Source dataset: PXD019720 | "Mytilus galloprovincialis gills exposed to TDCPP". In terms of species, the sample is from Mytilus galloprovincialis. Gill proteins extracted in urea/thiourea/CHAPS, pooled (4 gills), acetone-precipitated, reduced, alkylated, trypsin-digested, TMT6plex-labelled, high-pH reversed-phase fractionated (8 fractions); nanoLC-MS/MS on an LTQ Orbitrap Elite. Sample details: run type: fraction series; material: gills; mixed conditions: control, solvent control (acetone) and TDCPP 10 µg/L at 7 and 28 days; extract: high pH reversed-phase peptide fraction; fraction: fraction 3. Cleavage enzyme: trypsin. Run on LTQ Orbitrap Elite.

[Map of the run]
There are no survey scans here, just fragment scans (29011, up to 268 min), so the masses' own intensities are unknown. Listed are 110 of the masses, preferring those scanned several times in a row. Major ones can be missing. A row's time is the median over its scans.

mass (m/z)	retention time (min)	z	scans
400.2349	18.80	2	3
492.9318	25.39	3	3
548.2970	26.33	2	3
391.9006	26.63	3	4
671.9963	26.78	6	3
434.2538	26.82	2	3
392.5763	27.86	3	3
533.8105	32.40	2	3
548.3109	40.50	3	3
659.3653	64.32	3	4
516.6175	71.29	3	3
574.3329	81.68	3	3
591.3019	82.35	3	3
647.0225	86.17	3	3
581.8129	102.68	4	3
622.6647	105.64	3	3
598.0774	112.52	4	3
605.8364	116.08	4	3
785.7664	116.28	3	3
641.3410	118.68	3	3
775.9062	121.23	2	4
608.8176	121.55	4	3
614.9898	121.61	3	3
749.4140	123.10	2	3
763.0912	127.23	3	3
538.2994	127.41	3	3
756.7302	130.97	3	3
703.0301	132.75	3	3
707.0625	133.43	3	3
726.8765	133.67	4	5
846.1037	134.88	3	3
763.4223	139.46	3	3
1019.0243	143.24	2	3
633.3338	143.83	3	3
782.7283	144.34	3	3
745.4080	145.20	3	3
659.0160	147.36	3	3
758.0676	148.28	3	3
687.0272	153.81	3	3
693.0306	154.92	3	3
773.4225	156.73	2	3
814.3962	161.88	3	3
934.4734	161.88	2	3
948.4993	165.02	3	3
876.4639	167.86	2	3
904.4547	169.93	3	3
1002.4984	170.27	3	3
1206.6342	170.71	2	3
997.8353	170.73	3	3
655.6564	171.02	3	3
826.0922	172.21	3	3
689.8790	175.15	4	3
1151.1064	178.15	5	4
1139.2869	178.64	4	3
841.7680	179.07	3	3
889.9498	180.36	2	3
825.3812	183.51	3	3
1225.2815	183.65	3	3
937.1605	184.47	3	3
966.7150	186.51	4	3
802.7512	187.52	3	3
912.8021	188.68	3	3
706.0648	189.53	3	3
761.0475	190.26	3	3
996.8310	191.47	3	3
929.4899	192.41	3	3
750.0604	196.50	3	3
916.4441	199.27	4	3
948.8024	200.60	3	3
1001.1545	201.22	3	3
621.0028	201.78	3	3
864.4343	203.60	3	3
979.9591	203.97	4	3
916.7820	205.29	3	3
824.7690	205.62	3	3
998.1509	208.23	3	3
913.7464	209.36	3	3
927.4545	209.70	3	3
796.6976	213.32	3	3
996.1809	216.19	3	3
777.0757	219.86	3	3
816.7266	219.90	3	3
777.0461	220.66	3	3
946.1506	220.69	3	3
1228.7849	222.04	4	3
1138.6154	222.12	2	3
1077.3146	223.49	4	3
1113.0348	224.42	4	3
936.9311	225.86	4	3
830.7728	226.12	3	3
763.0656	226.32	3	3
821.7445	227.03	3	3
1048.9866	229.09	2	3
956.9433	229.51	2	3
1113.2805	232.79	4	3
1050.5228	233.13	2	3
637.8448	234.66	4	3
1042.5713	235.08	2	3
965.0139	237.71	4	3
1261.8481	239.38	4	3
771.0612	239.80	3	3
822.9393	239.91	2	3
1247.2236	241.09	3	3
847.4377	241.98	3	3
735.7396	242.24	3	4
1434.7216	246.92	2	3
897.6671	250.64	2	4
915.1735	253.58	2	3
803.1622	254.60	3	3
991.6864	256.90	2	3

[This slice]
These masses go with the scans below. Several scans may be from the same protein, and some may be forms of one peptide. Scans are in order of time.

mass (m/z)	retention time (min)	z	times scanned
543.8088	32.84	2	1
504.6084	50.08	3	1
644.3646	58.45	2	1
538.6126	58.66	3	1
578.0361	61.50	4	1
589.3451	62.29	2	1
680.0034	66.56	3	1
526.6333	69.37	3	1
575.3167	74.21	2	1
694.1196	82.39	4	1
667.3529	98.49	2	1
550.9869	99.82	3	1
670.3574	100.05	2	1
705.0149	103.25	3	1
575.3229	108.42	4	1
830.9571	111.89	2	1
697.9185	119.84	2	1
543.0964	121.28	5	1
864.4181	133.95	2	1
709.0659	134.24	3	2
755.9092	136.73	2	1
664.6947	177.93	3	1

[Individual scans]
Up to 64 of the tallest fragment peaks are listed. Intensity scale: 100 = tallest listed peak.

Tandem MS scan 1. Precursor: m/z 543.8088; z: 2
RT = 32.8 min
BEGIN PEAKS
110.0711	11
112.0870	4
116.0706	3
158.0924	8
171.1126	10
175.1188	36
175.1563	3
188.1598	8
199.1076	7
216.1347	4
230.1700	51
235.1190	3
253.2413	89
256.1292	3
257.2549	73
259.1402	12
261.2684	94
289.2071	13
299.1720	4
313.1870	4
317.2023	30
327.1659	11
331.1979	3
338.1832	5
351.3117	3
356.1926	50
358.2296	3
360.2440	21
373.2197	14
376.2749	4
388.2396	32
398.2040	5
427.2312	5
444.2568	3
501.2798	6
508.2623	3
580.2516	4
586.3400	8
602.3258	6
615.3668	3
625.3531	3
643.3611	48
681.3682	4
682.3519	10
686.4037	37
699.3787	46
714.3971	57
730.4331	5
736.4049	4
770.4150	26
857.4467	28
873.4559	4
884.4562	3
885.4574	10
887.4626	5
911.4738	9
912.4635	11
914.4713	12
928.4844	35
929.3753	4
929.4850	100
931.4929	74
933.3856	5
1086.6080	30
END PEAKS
Matches:
1) (tmt)-SAPTGAPTR, 99%
From: Chromo domain-containing protein (MGAL_10B082718, A0A8B6CJE0)
Fragment matches: 714.3971 (b6), 230.1700 (whole tag), 356.1926 (y3-NH3), 643.3611 (b5), 699.3787 (y7), 686.4037 (a6), 175.1188 (y1), 388.2396 (b2), 317.2023 (b1), 1086.6080 (prec), 770.4150 (y8), 360.2440 (a2), 373.2197 (y3), 289.2071 (a1), 259.1402 (y2-NH3), 327.1659 (APTG internal), 682.3519 (y7-NH3), 158.0924 (y1-NH3), 586.3400 (b4), 602.3258 (y6), 501.2798 (y5), 427.2312 (y4-NH3), 112.0870 (R-NH3 immonium), 681.3682 (y7-H2O), 256.1292 (PTG internal), 444.2568 (y4), 615.3668 (a5), 625.3531 (b5-H2O)

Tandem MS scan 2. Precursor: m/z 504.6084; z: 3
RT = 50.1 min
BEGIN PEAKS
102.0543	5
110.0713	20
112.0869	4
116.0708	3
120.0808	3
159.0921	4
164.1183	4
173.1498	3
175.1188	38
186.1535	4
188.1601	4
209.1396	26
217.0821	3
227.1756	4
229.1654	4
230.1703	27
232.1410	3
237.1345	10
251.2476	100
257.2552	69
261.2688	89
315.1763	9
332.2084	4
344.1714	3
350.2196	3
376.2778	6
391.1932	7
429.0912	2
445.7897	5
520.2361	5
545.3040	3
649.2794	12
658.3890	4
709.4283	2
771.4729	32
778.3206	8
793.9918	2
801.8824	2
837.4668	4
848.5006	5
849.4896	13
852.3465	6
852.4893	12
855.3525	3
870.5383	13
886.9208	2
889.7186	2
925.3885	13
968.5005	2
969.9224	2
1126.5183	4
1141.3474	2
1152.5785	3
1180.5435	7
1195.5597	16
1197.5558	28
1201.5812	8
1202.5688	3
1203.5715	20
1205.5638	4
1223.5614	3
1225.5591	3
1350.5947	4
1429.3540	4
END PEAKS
Matches:
1) (tmt)-K(tmt)FEEESER, 90%
From: a variant or close relative of Radixin (MGAL_10B004859, A0A8B6D723)
Fragment matches: 175.1188 (y1), 230.1703 (whole tag), 925.3885 (y7), 649.2794 (y5), 778.3206 (y6), 391.1932 (y3), 520.2361 (y4), 102.0543 (E immonium), 112.0869 (R-NH3 immonium), 120.0808 (F immonium)

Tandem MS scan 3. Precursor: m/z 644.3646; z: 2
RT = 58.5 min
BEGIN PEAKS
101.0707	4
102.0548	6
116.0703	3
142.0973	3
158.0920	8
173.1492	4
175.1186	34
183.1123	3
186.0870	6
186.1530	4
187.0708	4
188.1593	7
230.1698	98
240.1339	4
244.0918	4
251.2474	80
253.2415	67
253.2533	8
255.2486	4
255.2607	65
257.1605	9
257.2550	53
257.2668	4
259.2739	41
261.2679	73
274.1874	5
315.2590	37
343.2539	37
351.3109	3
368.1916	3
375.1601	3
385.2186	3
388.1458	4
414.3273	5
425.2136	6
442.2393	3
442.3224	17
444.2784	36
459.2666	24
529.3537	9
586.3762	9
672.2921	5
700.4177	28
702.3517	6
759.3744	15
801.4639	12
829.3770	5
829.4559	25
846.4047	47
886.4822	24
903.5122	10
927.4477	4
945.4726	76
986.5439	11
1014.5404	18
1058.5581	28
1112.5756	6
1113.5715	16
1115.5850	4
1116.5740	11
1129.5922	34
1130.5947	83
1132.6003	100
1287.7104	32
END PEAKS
Matches:
1) (tmt)-IVSGGGEGQVR, 99%
From: Cilia- and flagella-associated protein 52 (MGAL_10B001366, A0A8B6F1U6)
Fragment matches: 230.1698 (whole tag), 945.4726 (y10), 846.4047 (y9), 315.2590 (a1), 343.2539 (b1), 175.1186 (y1), 700.4177 (b6), 829.4559 (b7), 459.2666 (y4), 886.4822 (b8), 1014.5404 (b9), 442.3224 (b2), 759.3744 (y8), 801.4639 (a7), 986.5439 (a9), 257.1605 (y2-NH3), 529.3537 (b3), 586.3762 (b4), 158.0920 (y1-NH3), 102.0548 (E immonium), 702.3517 (y7), 414.3273 (a2), 274.1874 (y2), 829.3770 (y9-NH3), 244.0918 (GGE internal), 101.0707 (Q immonium), 385.2186 (y3-NH3), 442.2393 (y4-NH3)

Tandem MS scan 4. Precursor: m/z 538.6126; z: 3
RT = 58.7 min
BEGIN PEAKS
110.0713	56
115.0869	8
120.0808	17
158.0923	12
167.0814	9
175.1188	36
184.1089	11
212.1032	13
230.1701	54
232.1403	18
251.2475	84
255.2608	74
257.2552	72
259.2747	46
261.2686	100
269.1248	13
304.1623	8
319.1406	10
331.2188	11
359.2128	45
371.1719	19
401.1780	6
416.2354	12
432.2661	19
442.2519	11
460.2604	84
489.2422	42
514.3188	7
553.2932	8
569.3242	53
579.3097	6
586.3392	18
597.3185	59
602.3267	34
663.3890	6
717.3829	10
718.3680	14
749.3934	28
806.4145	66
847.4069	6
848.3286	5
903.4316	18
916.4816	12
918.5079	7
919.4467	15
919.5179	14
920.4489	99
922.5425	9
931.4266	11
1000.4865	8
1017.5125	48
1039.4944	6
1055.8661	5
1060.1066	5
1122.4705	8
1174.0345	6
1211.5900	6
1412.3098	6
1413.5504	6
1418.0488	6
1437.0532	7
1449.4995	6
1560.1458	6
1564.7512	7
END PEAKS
Matches:
1) (tmt)-ETHPNGFLANER, 99%
From: Radixin (MGAL_10B004859, A0A8B6D723)
Fragment matches: 460.2604 (b2), 806.4145 (y7), 597.3185 (b3), 110.0713 (H immonium), 230.1701 (whole tag), 569.3242 (a3), 1017.5125 (y9), 359.2128 (b1), 489.2422 (y4), 175.1188 (y1), 602.3267 (y5), 749.3934 (y6), 432.2661 (a2), 903.4316 (y8-NH3), 120.0808 (F immonium), 212.1032 (PN internal), 269.1248 (PNG internal), 158.0923 (y1-NH3), 442.2519 (b2-H2O), 184.1089 (PN-CO internal), 331.2188 (a1), 319.1406 (NGF internal), 1000.4865 (y9-NH3), 304.1623 (y2), 579.3097 (b3-H2O), 401.1780 (y3-NH3)

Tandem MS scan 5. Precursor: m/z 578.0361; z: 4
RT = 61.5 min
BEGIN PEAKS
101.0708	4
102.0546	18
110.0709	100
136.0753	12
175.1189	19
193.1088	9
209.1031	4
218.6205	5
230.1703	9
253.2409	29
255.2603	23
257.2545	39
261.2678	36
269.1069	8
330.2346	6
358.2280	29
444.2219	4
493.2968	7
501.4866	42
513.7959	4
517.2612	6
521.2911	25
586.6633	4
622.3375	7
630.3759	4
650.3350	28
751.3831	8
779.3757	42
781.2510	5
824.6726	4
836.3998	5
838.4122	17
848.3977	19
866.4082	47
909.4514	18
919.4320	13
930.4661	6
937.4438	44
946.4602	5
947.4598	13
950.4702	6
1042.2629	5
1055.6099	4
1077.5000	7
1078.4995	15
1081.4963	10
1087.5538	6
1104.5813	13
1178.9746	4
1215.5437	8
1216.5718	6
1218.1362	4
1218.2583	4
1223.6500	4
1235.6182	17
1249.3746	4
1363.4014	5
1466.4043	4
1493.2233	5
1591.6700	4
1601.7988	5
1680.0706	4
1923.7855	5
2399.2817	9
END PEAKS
Matches:
1) (tmt)-QYEESAHMAQEEK(tmt)DR, 99%
From: Radixin (MGAL_10B004859, A0A8B6D723)
Fragment matches: 110.0709 (H immonium), 866.4082 (b5), 937.4438 (b6), 779.3757 (b4), 358.2280 (b1), 650.3350 (b3), 521.2911 (b2), 848.3977 (b5-H2O), 175.1189 (y1), 909.4514 (a6), 102.0546 (E immonium), 1235.6182 (y8), 838.4122 (a5), 1104.5813 (y7), 919.4320 (b6-H2O), 136.0753 (Y immonium), 230.1703 (whole tag), 751.3831 (a4), 269.1069 (HM internal), 622.3375 (a3), 493.2968 (a2), 1087.5538 (y7-NH3), 330.2346 (a1), 630.3759 (y3-NH3), 209.1031 (AH internal), 101.0708 (Q immonium)

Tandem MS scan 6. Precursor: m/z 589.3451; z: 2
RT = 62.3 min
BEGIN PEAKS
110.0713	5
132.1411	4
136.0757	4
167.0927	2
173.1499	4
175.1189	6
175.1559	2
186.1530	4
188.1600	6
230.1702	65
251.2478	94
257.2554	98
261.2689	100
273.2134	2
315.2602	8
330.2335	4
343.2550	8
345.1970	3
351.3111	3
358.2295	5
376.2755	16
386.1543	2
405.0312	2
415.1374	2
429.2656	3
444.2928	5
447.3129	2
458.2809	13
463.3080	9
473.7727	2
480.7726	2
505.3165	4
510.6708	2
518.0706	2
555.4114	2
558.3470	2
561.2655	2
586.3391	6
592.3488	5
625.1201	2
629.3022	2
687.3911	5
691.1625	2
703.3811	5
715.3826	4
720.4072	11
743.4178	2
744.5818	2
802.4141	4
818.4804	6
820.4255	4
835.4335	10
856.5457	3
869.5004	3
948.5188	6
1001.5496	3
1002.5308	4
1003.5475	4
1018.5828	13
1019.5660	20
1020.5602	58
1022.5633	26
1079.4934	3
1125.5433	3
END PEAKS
Matches:
1) (tmt)-DIGAESK(tmt), 40%
2) something else, 60%
From: non-specific serine/threonine protein kinase (MGAL_10B054078, A0A8B6HR14), if the peptide is right
Fragment matches: 230.1702 (whole tag), 376.2755 (y1), 458.2809 (b2), 720.4072 (y5), 463.3080 (y2), 586.3391 (b4), 687.3911 (a5), 703.3811 (y5-NH3), 592.3488 (y3), 715.3826 (b5), 802.4141 (b6), 345.1970 (b1), 558.3470 (a4)

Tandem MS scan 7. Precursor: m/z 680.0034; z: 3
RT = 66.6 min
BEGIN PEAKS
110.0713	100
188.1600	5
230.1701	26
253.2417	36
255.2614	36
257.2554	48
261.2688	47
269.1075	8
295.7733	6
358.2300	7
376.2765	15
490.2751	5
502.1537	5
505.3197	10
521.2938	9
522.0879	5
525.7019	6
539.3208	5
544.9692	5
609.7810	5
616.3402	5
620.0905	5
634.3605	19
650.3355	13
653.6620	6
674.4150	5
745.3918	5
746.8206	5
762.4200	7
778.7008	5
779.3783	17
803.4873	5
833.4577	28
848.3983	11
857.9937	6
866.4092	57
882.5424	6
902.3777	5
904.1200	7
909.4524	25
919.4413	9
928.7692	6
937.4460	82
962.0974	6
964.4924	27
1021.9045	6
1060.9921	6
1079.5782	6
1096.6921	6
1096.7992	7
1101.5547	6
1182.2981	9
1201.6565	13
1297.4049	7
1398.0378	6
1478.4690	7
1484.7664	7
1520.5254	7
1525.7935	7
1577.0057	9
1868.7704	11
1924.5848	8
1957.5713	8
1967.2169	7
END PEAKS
Against scan 5, this peptide measures about 271.13 Da lighter. The peaks in common include that scan's b1, b2, b3, b4, b5 and b6. Shifted by that mass: that scan's y7 to 833.4577 (y5 here), y8 to 964.4924 (y6 here).
Matches:
1) (tmt)-QYEESAHMAQEEK(tmt), 99%
From: Radixin (MGAL_10B004859, A0A8B6D723)
Fragment matches: 110.0713 (H immonium), 937.4460 (b6), 866.4092 (b5), 833.4577 (y5), 964.4924 (y6), 230.1701 (whole tag), 909.4524 (a6), 634.3605 (y3), 779.3783 (b4), 376.2765 (y1), 650.3355 (b3), 848.3983 (b5-H2O), 505.3197 (y2), 521.2938 (b2), 919.4413 (b6-H2O), 269.1075 (HM internal), 358.2300 (b1), 762.4200 (y4), 1101.5547 (y7), 745.3918 (y4-NH3)

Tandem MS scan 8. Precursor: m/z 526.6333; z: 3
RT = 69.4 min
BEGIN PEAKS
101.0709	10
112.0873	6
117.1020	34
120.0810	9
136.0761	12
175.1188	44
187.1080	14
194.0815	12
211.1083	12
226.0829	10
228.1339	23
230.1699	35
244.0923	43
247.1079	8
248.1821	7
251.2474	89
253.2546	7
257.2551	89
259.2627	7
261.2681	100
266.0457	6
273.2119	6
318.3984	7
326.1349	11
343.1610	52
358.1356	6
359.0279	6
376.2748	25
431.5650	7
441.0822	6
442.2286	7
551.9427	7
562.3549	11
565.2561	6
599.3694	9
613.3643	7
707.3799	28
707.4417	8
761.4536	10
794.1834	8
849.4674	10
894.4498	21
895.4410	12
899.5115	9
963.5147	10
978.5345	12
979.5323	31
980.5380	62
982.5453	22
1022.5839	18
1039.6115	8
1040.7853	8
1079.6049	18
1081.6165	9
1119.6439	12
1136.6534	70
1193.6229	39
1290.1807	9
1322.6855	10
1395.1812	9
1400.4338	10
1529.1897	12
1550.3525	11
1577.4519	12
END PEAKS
Matches:
1) VQDVPSGK(tmt)SYLR, 75%
2) something else, 25%
From: Peroxiredoxin 6, 1-Cys peroxiredoxin (MGAL_10B004040, A0A8B6FA66), if the peptide is right
Fragment matches: 1136.6534 (y8), 343.1610 (b3), 175.1188 (y1), 230.1699 (whole tag), 228.1339 (b2), 1022.5839 (b8-H2O), 136.0761 (Y immonium), 1119.6439 (y8-NH3), 211.1083 (b2-NH3), 326.1349 (b3-NH3), 849.4674 (PSGK(tmt)SY internal), 101.0709 (Q immonium), 599.3694 (PSGK(tmt) internal), 1039.6115 (y7), 442.2286 (b4), 112.0873 (R-NH3 immonium)

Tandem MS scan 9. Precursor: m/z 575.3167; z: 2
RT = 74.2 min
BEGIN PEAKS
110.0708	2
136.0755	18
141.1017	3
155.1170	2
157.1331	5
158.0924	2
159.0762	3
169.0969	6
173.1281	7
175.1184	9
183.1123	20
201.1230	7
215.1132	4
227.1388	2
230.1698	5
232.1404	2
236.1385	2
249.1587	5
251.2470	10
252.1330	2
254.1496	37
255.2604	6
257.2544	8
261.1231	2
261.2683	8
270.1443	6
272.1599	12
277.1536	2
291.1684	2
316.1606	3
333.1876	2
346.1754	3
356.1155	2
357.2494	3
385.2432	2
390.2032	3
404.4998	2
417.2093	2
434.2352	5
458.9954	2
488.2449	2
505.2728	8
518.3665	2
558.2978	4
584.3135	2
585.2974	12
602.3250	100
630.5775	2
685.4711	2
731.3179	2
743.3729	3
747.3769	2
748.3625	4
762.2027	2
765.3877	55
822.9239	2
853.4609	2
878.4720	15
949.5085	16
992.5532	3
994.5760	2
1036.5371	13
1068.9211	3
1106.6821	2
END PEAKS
Matches:
1) LSALYPATTGR, 99%
From: Peroxiredoxin 6, 1-Cys peroxiredoxin (MGAL_10B004040, A0A8B6FA66)
Fragment matches: 602.3250 (y6), 765.3877 (y7), 254.1496 (b3-H2O), 183.1123 (b2-H2O), 136.0755 (Y immonium), 949.5085 (y9), 878.4720 (y8), 1036.5371 (y10), 272.1599 (b3), 585.2974 (y6-NH3), 175.1184 (y1), 505.2728 (y5), 173.1281 (a2), 201.1230 (b2), 169.0969 (PA internal), 270.1443 (PAT internal), 249.1587 (LY-CO internal), 434.2352 (y4), 215.1132 (y2-NH3), 748.3625 (y7-NH3), 357.2494 (a4), 316.1606 (y3-NH3), 159.0762 (SA internal), 141.1017 (PA-CO internal), 417.2093 (y4-NH3), 584.3135 (y6-H2O), 333.1876 (y3), 232.1404 (y2), 277.1536 (LY internal), 252.1330 (PAT-H2O internal), 747.3769 (y7-H2O), 158.0924 (y1-NH3), 385.2432 (b4), 261.1231 (YP internal), 488.2449 (y5-NH3)

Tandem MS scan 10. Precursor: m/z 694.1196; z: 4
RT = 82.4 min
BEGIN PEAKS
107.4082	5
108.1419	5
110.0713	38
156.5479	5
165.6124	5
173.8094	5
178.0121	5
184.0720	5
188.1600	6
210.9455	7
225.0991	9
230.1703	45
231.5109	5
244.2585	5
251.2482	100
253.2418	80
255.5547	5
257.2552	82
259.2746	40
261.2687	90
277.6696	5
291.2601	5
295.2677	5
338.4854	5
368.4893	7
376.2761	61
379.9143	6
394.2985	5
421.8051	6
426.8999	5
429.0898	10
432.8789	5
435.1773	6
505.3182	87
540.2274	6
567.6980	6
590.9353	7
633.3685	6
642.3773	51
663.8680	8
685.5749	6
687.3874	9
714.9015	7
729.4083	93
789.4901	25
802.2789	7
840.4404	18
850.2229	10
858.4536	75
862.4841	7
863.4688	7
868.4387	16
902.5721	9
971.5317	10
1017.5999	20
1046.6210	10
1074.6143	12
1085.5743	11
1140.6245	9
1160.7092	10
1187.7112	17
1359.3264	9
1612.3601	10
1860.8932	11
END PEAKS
Matches:
1) (tmt)-K(tmt)SDIN(deam)GIADNNSNLESHEK(tmt), 99%
From: Rieske domain-containing protein (MGAL_10B086507, A0A8B6CDT6)
Fragment matches: 729.4083 (y4), 505.3182 (y2), 858.4536 (y5), 376.2761 (y1), 642.3773 (y3), 230.1703 (whole tag), 110.0713 (H immonium), 789.4901 (b3), 1017.5999 (b5), 840.4404 (y5-H2O), 1187.7112 (b7), 1074.6143 (b6), 1085.5743 (y7), 1046.6210 (a6), 971.5317 (y6), 225.0991 (SH internal), 687.3874 (b9++), 902.5721 (b4)

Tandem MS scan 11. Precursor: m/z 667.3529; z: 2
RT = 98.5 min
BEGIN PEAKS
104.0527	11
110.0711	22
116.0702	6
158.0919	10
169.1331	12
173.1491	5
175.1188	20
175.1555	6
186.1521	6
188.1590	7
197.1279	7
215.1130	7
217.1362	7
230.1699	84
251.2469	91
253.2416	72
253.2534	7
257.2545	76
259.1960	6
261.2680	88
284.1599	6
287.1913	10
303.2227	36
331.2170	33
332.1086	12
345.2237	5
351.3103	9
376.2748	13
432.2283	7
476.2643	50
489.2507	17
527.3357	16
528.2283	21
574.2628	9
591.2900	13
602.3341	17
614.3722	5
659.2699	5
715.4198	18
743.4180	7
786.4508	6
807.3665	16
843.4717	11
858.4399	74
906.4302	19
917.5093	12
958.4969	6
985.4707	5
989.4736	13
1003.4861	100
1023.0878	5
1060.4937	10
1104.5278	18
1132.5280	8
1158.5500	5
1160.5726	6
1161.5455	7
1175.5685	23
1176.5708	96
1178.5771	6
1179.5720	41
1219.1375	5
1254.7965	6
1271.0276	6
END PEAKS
Matches:
1) (tmt)-TPVSEDMLGR, 99%
From: Vacuolar proton pump subunit B (MGAL_10B038217, A0A8B6E240)
Fragment matches: 1003.4861 (y9), 230.1699 (whole tag), 858.4399 (b6), 476.2643 (y4), 303.2227 (a1), 331.2170 (b1), 528.2283 (PVSED internal), 175.1188 (y1), 906.4302 (y8), 715.4198 (a5), 807.3665 (y7), 527.3357 (b3), 591.2900 (y5), 989.4736 (b7), 332.1086 (SED internal), 104.0527 (M immonium), 158.0919 (y1-NH3), 574.2628 (y5-NH3), 215.1130 (y2-NH3), 743.4180 (b5), 284.1599 (PVS internal), 345.2237 (y3), 985.4707 (y9-H2O), 659.2699 (PVSEDM internal), 614.3722 (b4)

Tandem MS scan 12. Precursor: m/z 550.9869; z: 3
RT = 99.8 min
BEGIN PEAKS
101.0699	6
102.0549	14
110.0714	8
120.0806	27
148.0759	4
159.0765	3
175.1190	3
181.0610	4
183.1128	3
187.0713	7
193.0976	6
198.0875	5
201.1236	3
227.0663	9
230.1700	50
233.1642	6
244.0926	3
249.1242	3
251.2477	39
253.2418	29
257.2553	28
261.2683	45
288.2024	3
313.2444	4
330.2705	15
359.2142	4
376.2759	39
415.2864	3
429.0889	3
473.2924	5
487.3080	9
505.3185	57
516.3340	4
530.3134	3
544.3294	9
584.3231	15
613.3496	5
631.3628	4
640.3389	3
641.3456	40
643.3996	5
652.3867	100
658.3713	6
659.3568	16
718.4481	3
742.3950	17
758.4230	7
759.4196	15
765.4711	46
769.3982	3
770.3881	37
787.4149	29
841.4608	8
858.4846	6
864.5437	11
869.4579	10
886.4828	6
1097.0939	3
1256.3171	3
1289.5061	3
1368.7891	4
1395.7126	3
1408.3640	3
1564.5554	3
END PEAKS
Matches:
1) QDK(tmt)GEVLFEK(tmt), 99%
From: Cilia- and flagella-associated protein 52 (MGAL_10B001366, A0A8B6F1U6)
Fragment matches: 652.3867 (y3), 505.3185 (y2), 230.1700 (whole tag), 765.4711 (y4), 641.3456 (b4-NH3), 376.2759 (y1), 770.3881 (b5-NH3), 787.4149 (b5), 120.0806 (F immonium), 659.3568 (DK(tmt)GE internal), 759.4196 (a5), 584.3231 (b3-NH3), 102.0549 (E immonium), 864.5437 (y5), 869.4579 (b6-NH3), 544.3294 (K(tmt)GE internal), 487.3080 (y2-H2O), 227.0663 (b2-NH3), 187.0713 (GE internal), 101.0699 (a1), 658.3713 (b4), 886.4828 (b6), 858.4846 (a6), 643.3996 (K(tmt)GEV internal), 473.2924 (DK(tmt) internal), 769.3982 (b5-H2O), 415.2864 (K(tmt)G internal), 530.3134 (DK(tmt)G internal), 244.0926 (b2), 159.0765 (GE-CO internal)

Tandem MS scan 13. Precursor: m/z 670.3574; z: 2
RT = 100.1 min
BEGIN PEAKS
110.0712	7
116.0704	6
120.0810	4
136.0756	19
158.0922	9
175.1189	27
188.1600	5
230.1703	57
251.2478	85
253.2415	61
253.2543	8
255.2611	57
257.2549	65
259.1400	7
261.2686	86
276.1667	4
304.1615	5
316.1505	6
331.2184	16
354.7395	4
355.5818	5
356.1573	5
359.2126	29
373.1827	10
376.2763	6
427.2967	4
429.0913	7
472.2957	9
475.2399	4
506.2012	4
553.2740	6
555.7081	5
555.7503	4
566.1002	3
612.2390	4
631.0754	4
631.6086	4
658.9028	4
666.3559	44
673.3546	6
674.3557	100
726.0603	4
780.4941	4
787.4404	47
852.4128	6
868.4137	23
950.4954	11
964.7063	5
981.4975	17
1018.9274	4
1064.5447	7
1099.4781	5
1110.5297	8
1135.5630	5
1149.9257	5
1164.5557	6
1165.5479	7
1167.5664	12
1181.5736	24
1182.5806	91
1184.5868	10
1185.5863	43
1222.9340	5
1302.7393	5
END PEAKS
Matches:
1) (tmt)-EISDIYNTR, 99%
From: 26S proteasome regulatory subunit RPN3 (MGAL_10B088474, A0A8B6GHX0)
Fragment matches: 674.3557 (b4), 230.1703 (whole tag), 787.4404 (b5), 666.3559 (y5), 359.2126 (b1), 175.1189 (y1), 868.4137 (y7), 136.0756 (Y immonium), 981.4975 (y8), 331.2184 (a1), 950.4954 (b6), 373.1827 (y3-NH3), 158.0922 (y1-NH3), 472.2957 (b2), 1064.5447 (b7), 259.1400 (y2-NH3), 316.1505 (ISD internal), 553.2740 (y4), 276.1667 (y2)

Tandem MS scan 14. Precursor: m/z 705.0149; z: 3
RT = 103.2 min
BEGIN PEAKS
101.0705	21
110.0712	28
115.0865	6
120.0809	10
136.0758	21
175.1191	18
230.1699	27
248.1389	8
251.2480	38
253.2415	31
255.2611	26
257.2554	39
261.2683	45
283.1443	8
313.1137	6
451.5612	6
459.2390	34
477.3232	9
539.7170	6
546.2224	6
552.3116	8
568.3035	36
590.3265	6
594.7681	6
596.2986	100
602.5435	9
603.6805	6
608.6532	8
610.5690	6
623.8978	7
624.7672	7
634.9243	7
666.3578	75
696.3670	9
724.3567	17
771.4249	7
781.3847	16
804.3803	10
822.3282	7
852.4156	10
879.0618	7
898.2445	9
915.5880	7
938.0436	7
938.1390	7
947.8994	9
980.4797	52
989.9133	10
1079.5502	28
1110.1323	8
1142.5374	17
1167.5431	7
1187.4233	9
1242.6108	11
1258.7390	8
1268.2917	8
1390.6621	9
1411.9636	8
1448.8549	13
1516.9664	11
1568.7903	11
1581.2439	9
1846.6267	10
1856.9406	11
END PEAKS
Matches:
1) (tmt)-GDGHQFYVGAAN(deam)SQIYR, 99%
From: Cilia- and flagella-associated protein 52 (MGAL_10B001366, A0A8B6F1U6)
Fragment matches: 596.2986 (b4), 666.3578 (y5), 980.4797 (y9), 568.3035 (a4), 459.2390 (b3), 110.0712 (H immonium), 1079.5502 (y10), 230.1699 (whole tag), 101.0705 (Q immonium), 136.0758 (Y immonium), 175.1191 (y1), 724.3567 (b5), 781.3847 (y6), 1242.6108 (y11), 120.0809 (F immonium), 852.4156 (y7), 696.3670 (a5)

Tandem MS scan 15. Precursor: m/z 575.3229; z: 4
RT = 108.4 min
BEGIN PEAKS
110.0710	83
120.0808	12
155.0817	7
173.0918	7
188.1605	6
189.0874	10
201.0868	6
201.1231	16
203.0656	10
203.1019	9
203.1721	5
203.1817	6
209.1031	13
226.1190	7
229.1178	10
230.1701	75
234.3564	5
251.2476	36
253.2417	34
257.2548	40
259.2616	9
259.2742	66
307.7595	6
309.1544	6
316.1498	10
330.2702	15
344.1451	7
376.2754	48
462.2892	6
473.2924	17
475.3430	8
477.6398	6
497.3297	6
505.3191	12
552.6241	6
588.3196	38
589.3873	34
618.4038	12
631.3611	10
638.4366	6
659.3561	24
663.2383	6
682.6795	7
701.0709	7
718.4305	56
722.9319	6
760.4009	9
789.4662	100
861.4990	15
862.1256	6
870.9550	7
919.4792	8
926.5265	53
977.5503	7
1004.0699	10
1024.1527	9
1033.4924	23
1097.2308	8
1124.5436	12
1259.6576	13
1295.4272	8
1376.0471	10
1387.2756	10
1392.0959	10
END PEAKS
Matches:
1) IDDK(tmt)ATASDLLHAENVK(tmt), 99%
From: a variant or close relative of Radixin (MGAL_10B004859, A0A8B6D723)
Fragment matches: 789.4662 (y5), 110.0710 (H immonium), 230.1701 (whole tag), 718.4305 (y4), 926.5265 (y6), 376.2754 (y1), 588.3196 (DDK(tmt) internal), 589.3873 (y3), 659.3561 (DDK(tmt)A internal), 201.1231 (a2), 1259.6576 (b10), 316.1498 (a3), 229.1178 (b2), 475.3430 (y2), 344.1451 (b3)

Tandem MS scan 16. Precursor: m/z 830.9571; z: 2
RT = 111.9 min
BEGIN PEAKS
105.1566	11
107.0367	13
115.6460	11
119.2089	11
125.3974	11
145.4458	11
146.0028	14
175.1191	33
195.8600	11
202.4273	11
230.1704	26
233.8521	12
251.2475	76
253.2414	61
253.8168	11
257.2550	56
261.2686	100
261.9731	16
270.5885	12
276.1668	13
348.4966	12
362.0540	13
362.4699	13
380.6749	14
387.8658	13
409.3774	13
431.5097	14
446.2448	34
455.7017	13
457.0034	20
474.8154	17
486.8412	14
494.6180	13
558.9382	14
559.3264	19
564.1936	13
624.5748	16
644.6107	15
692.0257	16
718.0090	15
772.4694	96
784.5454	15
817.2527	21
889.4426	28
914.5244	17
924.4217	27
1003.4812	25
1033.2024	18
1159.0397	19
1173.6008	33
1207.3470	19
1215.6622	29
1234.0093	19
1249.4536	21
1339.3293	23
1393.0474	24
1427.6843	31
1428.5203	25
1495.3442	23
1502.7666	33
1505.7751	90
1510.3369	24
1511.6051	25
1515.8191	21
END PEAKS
Matches:
1) (tmt)-TDISQN(deam)NIGIVTR, 99%
From: Chromo domain-containing protein (MGAL_10B082718, A0A8B6CJE0)
Fragment matches: 772.4694 (y7), 446.2448 (b2), 175.1191 (y1), 1173.6008 (b9), 1215.6622 (y11), 889.4426 (b6), 230.1704 (whole tag), 1003.4812 (b7), 559.3264 (b3), 276.1668 (y2)

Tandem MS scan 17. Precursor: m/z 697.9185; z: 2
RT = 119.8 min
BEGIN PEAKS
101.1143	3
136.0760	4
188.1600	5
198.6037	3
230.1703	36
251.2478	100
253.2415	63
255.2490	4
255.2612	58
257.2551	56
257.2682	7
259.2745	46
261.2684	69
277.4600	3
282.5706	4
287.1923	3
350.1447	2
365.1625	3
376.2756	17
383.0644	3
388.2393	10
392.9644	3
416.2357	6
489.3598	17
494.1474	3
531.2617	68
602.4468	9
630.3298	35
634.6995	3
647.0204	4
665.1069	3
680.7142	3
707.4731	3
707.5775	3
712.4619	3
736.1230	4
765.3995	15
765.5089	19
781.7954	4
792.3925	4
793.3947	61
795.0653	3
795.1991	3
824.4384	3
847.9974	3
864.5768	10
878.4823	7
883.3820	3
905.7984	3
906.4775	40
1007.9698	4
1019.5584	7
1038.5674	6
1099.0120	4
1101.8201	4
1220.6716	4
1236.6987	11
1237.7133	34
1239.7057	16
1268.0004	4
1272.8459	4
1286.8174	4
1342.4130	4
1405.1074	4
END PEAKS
Matches:
1) (tmt)-GEDVYIIK(tmt), 99%
From: Cilia- and flagella-associated protein 52 (MGAL_10B001366, A0A8B6F1U6)
Fragment matches: 531.2617 (b3), 793.3947 (b5), 906.4775 (b6), 230.1703 (whole tag), 630.3298 (b4), 765.5089 (y4), 489.3598 (y2), 376.2756 (y1), 765.3995 (a5), 864.5768 (y5), 388.2393 (a2), 602.4468 (y3), 1019.5584 (b7), 878.4823 (a6), 416.2357 (b2), 136.0760 (Y immonium), 287.1923 (b1)

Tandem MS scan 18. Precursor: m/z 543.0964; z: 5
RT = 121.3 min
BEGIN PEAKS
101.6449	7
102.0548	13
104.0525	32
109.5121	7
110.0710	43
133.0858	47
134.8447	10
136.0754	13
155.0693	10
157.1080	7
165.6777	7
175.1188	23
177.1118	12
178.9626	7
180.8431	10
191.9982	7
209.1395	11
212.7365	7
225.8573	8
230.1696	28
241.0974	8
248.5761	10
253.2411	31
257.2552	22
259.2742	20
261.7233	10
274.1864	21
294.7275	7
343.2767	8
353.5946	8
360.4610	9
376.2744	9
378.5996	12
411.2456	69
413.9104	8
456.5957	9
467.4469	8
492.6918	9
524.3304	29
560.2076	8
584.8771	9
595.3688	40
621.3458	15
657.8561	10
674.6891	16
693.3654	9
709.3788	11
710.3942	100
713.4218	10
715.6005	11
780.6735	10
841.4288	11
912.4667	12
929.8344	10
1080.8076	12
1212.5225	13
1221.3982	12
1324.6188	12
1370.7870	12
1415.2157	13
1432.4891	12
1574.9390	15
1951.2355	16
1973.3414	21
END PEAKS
Matches:
1) (tmt)-DREEK(tmt)EQALIEAMN(deam)AIHVR, 90%
From: Radixin (MGAL_10B004859, A0A8B6D723)
Fragment matches: 710.3942 (y6), 411.2456 (y3), 110.0710 (H immonium), 595.3688 (y5), 104.0525 (M immonium), 524.3304 (y4), 230.1696 (whole tag), 175.1188 (y1), 274.1864 (y2), 102.0548 (E immonium), 912.4667 (y8), 841.4288 (y7), 693.3654 (y6-NH3), 157.1080 (y1-H2O)

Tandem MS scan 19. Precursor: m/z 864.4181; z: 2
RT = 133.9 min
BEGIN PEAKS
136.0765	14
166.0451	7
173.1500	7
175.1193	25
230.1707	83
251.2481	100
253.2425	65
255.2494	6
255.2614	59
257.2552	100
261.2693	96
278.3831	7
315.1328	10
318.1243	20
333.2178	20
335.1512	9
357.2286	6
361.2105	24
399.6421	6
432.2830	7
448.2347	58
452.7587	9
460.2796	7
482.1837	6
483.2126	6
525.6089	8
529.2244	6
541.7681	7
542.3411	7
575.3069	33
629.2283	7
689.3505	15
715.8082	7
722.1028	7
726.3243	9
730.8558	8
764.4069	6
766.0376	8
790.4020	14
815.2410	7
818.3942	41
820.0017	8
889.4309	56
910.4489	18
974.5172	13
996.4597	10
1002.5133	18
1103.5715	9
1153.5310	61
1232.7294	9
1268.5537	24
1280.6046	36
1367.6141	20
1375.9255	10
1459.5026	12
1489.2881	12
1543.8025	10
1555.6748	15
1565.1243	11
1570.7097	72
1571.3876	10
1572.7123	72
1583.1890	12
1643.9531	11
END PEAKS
Matches:
1) (tmt)-MVDNEAIYDIC(cam)R, 65%
2) (tmt)-MVDNEALYDIC(cam)R, 35%
From: Tubulin alpha chain (MGAL_10B003789, A0A8B6G8A7)
Fragment matches (best match): 230.1707 (whole tag), 1153.5310 (y9), 448.2347 (y3), 889.4309 (b6), 818.3942 (b5), 1280.6046 (b9), 575.3069 (b3), 175.1193 (y1), 361.2105 (b1), 1268.5537 (y10), 318.1243 (y2-NH3), 333.2178 (a1), 1002.5133 (b7), 910.4489 (y7), 689.3505 (b4), 136.0765 (Y immonium), 790.4020 (a5), 974.5172 (a7), 315.1328 (NEA internal), 726.3243 (y5), 335.1512 (y2), 432.2830 (a2), 460.2796 (b2)

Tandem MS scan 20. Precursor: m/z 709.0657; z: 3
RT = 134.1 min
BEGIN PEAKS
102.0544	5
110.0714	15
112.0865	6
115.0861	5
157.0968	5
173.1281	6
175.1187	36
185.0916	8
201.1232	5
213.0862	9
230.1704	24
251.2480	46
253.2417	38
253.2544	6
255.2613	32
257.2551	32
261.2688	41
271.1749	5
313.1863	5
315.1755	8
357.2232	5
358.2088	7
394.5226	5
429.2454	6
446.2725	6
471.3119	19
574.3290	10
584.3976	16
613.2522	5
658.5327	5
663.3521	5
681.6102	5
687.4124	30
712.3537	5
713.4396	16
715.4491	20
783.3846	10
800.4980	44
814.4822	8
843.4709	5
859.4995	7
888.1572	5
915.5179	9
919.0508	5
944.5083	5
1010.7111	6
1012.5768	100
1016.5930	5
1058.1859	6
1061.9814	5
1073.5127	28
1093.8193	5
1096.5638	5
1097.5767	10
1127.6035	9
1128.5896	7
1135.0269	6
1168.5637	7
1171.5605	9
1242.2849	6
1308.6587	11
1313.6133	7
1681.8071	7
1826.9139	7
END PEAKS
Matches:
1) (tmt)-QLLEERDPDIIQASLR, 99%
From: UNC-45/Cro1/She4 central domain-containing protein (MGAL_10B026981, A0A8B6ECI2)
Fragment matches: 1012.5768 (y9), 800.4980 (y7), 175.1187 (y1), 687.4124 (y6), 230.1704 (whole tag), 471.3119 (b2), 584.3976 (b3), 713.4396 (b4), 1308.6587 (b9-NH3), 574.3290 (y5), 213.0862 (DP internal), 915.5179 (y8), 1127.6035 (y10), 185.0916 (DP-CO internal), 358.2088 (y3-NH3), 446.2725 (y4), 112.0865 (R-NH3 immonium), 173.1281 (SL-CO internal), 429.2454 (y4-NH3), 271.1749 (y2-NH3), 201.1232 (SL internal), 357.2232 (y3-H2O), 663.3521 (b9++), 102.0544 (E immonium), 313.1863 (IQA internal)

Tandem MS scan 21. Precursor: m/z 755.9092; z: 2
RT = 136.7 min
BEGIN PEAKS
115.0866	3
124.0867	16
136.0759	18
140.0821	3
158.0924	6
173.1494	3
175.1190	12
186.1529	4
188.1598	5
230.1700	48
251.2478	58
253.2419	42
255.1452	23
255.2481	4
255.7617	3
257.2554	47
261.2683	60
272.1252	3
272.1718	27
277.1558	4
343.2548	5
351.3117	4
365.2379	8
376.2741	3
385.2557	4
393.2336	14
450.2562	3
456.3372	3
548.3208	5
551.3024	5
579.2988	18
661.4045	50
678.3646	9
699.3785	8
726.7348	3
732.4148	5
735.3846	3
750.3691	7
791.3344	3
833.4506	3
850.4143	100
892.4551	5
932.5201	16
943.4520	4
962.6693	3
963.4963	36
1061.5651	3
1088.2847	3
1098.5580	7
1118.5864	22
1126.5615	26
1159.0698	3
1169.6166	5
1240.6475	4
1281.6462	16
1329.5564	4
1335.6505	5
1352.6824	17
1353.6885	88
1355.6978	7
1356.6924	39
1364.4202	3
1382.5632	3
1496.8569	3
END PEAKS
Matches:
1) (tmt)-YGEVGDIYIPR, 99%
From: Splicing factor, arginine/serine-rich 2 (MGAL_10B028012, A0A8B6BML0)
Fragment matches: 850.4143 (b6), 661.4045 (y5), 230.1700 (whole tag), 963.4963 (b7), 272.1718 (y2), 1126.5615 (b8), 255.1452 (y2-NH3), 1118.5864 (y10), 136.0759 (Y immonium), 579.2988 (b3), 932.5201 (y8), 393.2336 (b1), 175.1190 (y1), 678.3646 (b4), 365.2379 (a1), 158.0924 (y1-NH3), 551.3024 (a3), 548.3208 (y4), 277.1558 (IY internal), 385.2557 (y3), 450.2562 (b2), 833.4506 (y7), 735.3846 (b5), 1061.5651 (y9), 272.1252 (VGD internal)

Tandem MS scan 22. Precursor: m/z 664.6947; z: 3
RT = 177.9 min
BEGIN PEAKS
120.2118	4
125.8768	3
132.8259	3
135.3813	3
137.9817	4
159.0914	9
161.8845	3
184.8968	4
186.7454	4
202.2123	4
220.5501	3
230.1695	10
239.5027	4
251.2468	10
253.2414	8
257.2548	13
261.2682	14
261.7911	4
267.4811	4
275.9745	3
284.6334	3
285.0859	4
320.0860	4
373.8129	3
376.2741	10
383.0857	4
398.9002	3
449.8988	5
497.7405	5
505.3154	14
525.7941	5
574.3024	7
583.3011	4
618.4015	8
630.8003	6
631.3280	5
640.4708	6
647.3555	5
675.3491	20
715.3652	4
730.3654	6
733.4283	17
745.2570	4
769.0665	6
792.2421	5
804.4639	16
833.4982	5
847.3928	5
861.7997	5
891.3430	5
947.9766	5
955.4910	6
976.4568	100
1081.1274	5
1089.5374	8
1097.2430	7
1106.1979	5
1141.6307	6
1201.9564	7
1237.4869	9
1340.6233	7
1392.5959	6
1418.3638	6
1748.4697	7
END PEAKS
Matches:
1) (tmt)-ENTTWDLVADIEK(tmt), 99%
From: Proline iminopeptidase (MGAL_10B006652, A0A8B6FIV8)
Fragment matches: 976.4568 (b6), 675.3491 (b4), 733.4283 (y4), 804.4639 (y5), 505.3154 (y2), 376.2741 (y1), 230.1695 (whole tag), 159.0914 (W immonium), 1089.5374 (b7), 618.4015 (y3), 574.3024 (b3), 647.3555 (a4)

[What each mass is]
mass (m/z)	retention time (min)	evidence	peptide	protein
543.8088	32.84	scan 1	(tmt)-SAPTGAPTR	Chromo domain-containing protein (A0A8B6CJE0)
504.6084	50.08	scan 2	(tmt)-K(tmt)FEEESER	a variant or close relative of Radixin (A0A8B6D723)
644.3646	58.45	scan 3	(tmt)-IVSGGGEGQVR	Cilia- and flagella-associated protein 52 (A0A8B6F1U6)
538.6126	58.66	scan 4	(tmt)-ETHPNGFLANER	Radixin (A0A8B6D723)
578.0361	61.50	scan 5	(tmt)-QYEESAHMAQEEK(tmt)DR	Radixin (A0A8B6D723)
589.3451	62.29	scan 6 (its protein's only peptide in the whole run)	(tmt)-DIGAESK(tmt) (only a guess)	non-specific serine/threonine protein kinase (A0A8B6HR14), if the peptide is right (rests on one peptide)
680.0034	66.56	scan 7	(tmt)-QYEESAHMAQEEK(tmt)	Radixin (A0A8B6D723)
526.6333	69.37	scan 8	VQDVPSGK(tmt)SYLR (uncertain)	Peroxiredoxin 6, 1-Cys peroxiredoxin (A0A8B6FA66), if the peptide is right
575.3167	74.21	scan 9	LSALYPATTGR	Peroxiredoxin 6, 1-Cys peroxiredoxin (A0A8B6FA66)
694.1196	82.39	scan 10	(tmt)-K(tmt)SDIN(deam)GIADNNSNLESHEK(tmt)	Rieske domain-containing protein (A0A8B6CDT6)
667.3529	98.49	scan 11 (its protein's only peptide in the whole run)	(tmt)-TPVSEDMLGR	Vacuolar proton pump subunit B (A0A8B6E240) (rests on one peptide)
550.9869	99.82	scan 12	QDK(tmt)GEVLFEK(tmt)	Cilia- and flagella-associated protein 52 (A0A8B6F1U6)
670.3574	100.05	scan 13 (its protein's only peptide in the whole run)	(tmt)-EISDIYNTR	26S proteasome regulatory subunit RPN3 (A0A8B6GHX0) (rests on one peptide)
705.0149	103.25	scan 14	(tmt)-GDGHQFYVGAAN(deam)SQIYR	Cilia- and flagella-associated protein 52 (A0A8B6F1U6)
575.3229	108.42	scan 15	IDDK(tmt)ATASDLLHAENVK(tmt)	a variant or close relative of Radixin (A0A8B6D723)
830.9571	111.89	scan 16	(tmt)-TDISQN(deam)NIGIVTR	Chromo domain-containing protein (A0A8B6CJE0)
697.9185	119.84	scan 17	(tmt)-GEDVYIIK(tmt)	Cilia- and flagella-associated protein 52 (A0A8B6F1U6)
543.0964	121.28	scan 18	(tmt)-DREEK(tmt)EQALIEAMN(deam)AIHVR	Radixin (A0A8B6D723)
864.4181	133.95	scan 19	(tmt)-MVDNEAIYDIC(cam)R (I or L uncertain)	Tubulin alpha chain (A0A8B6G8A7)
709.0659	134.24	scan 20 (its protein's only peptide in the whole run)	(tmt)-QLLEERDPDIIQASLR	UNC-45/Cro1/She4 central domain-containing protein (A0A8B6ECI2) (rests on one peptide)
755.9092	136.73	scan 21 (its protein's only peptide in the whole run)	(tmt)-YGEVGDIYIPR	Splicing factor, arginine/serine-rich 2 (A0A8B6BML0) (rests on one peptide)
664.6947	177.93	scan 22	(tmt)-ENTTWDLVADIEK(tmt)	Proline iminopeptidase (A0A8B6FIV8)

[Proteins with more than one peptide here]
- Scans 1 and 16: 2 peptides of Chromo domain-containing protein (MGAL_10B082718, A0A8B6CJE0). These scans cover residues 88-96 and 121-133 of its 236 residues.
- Scans 2, 4, 5, 7, 15 and 18: 6 peptides of Radixin (MGAL_10B004859, A0A8B6D723) or of its close relatives.
- Scans 3, 12, 14 and 17: 4 peptides of Cilia- and flagella-associated protein 52 (MGAL_10B001366, A0A8B6F1U6). These scans cover residues 282-291, 315-331, 478-488 and 500-507 of its 677 residues.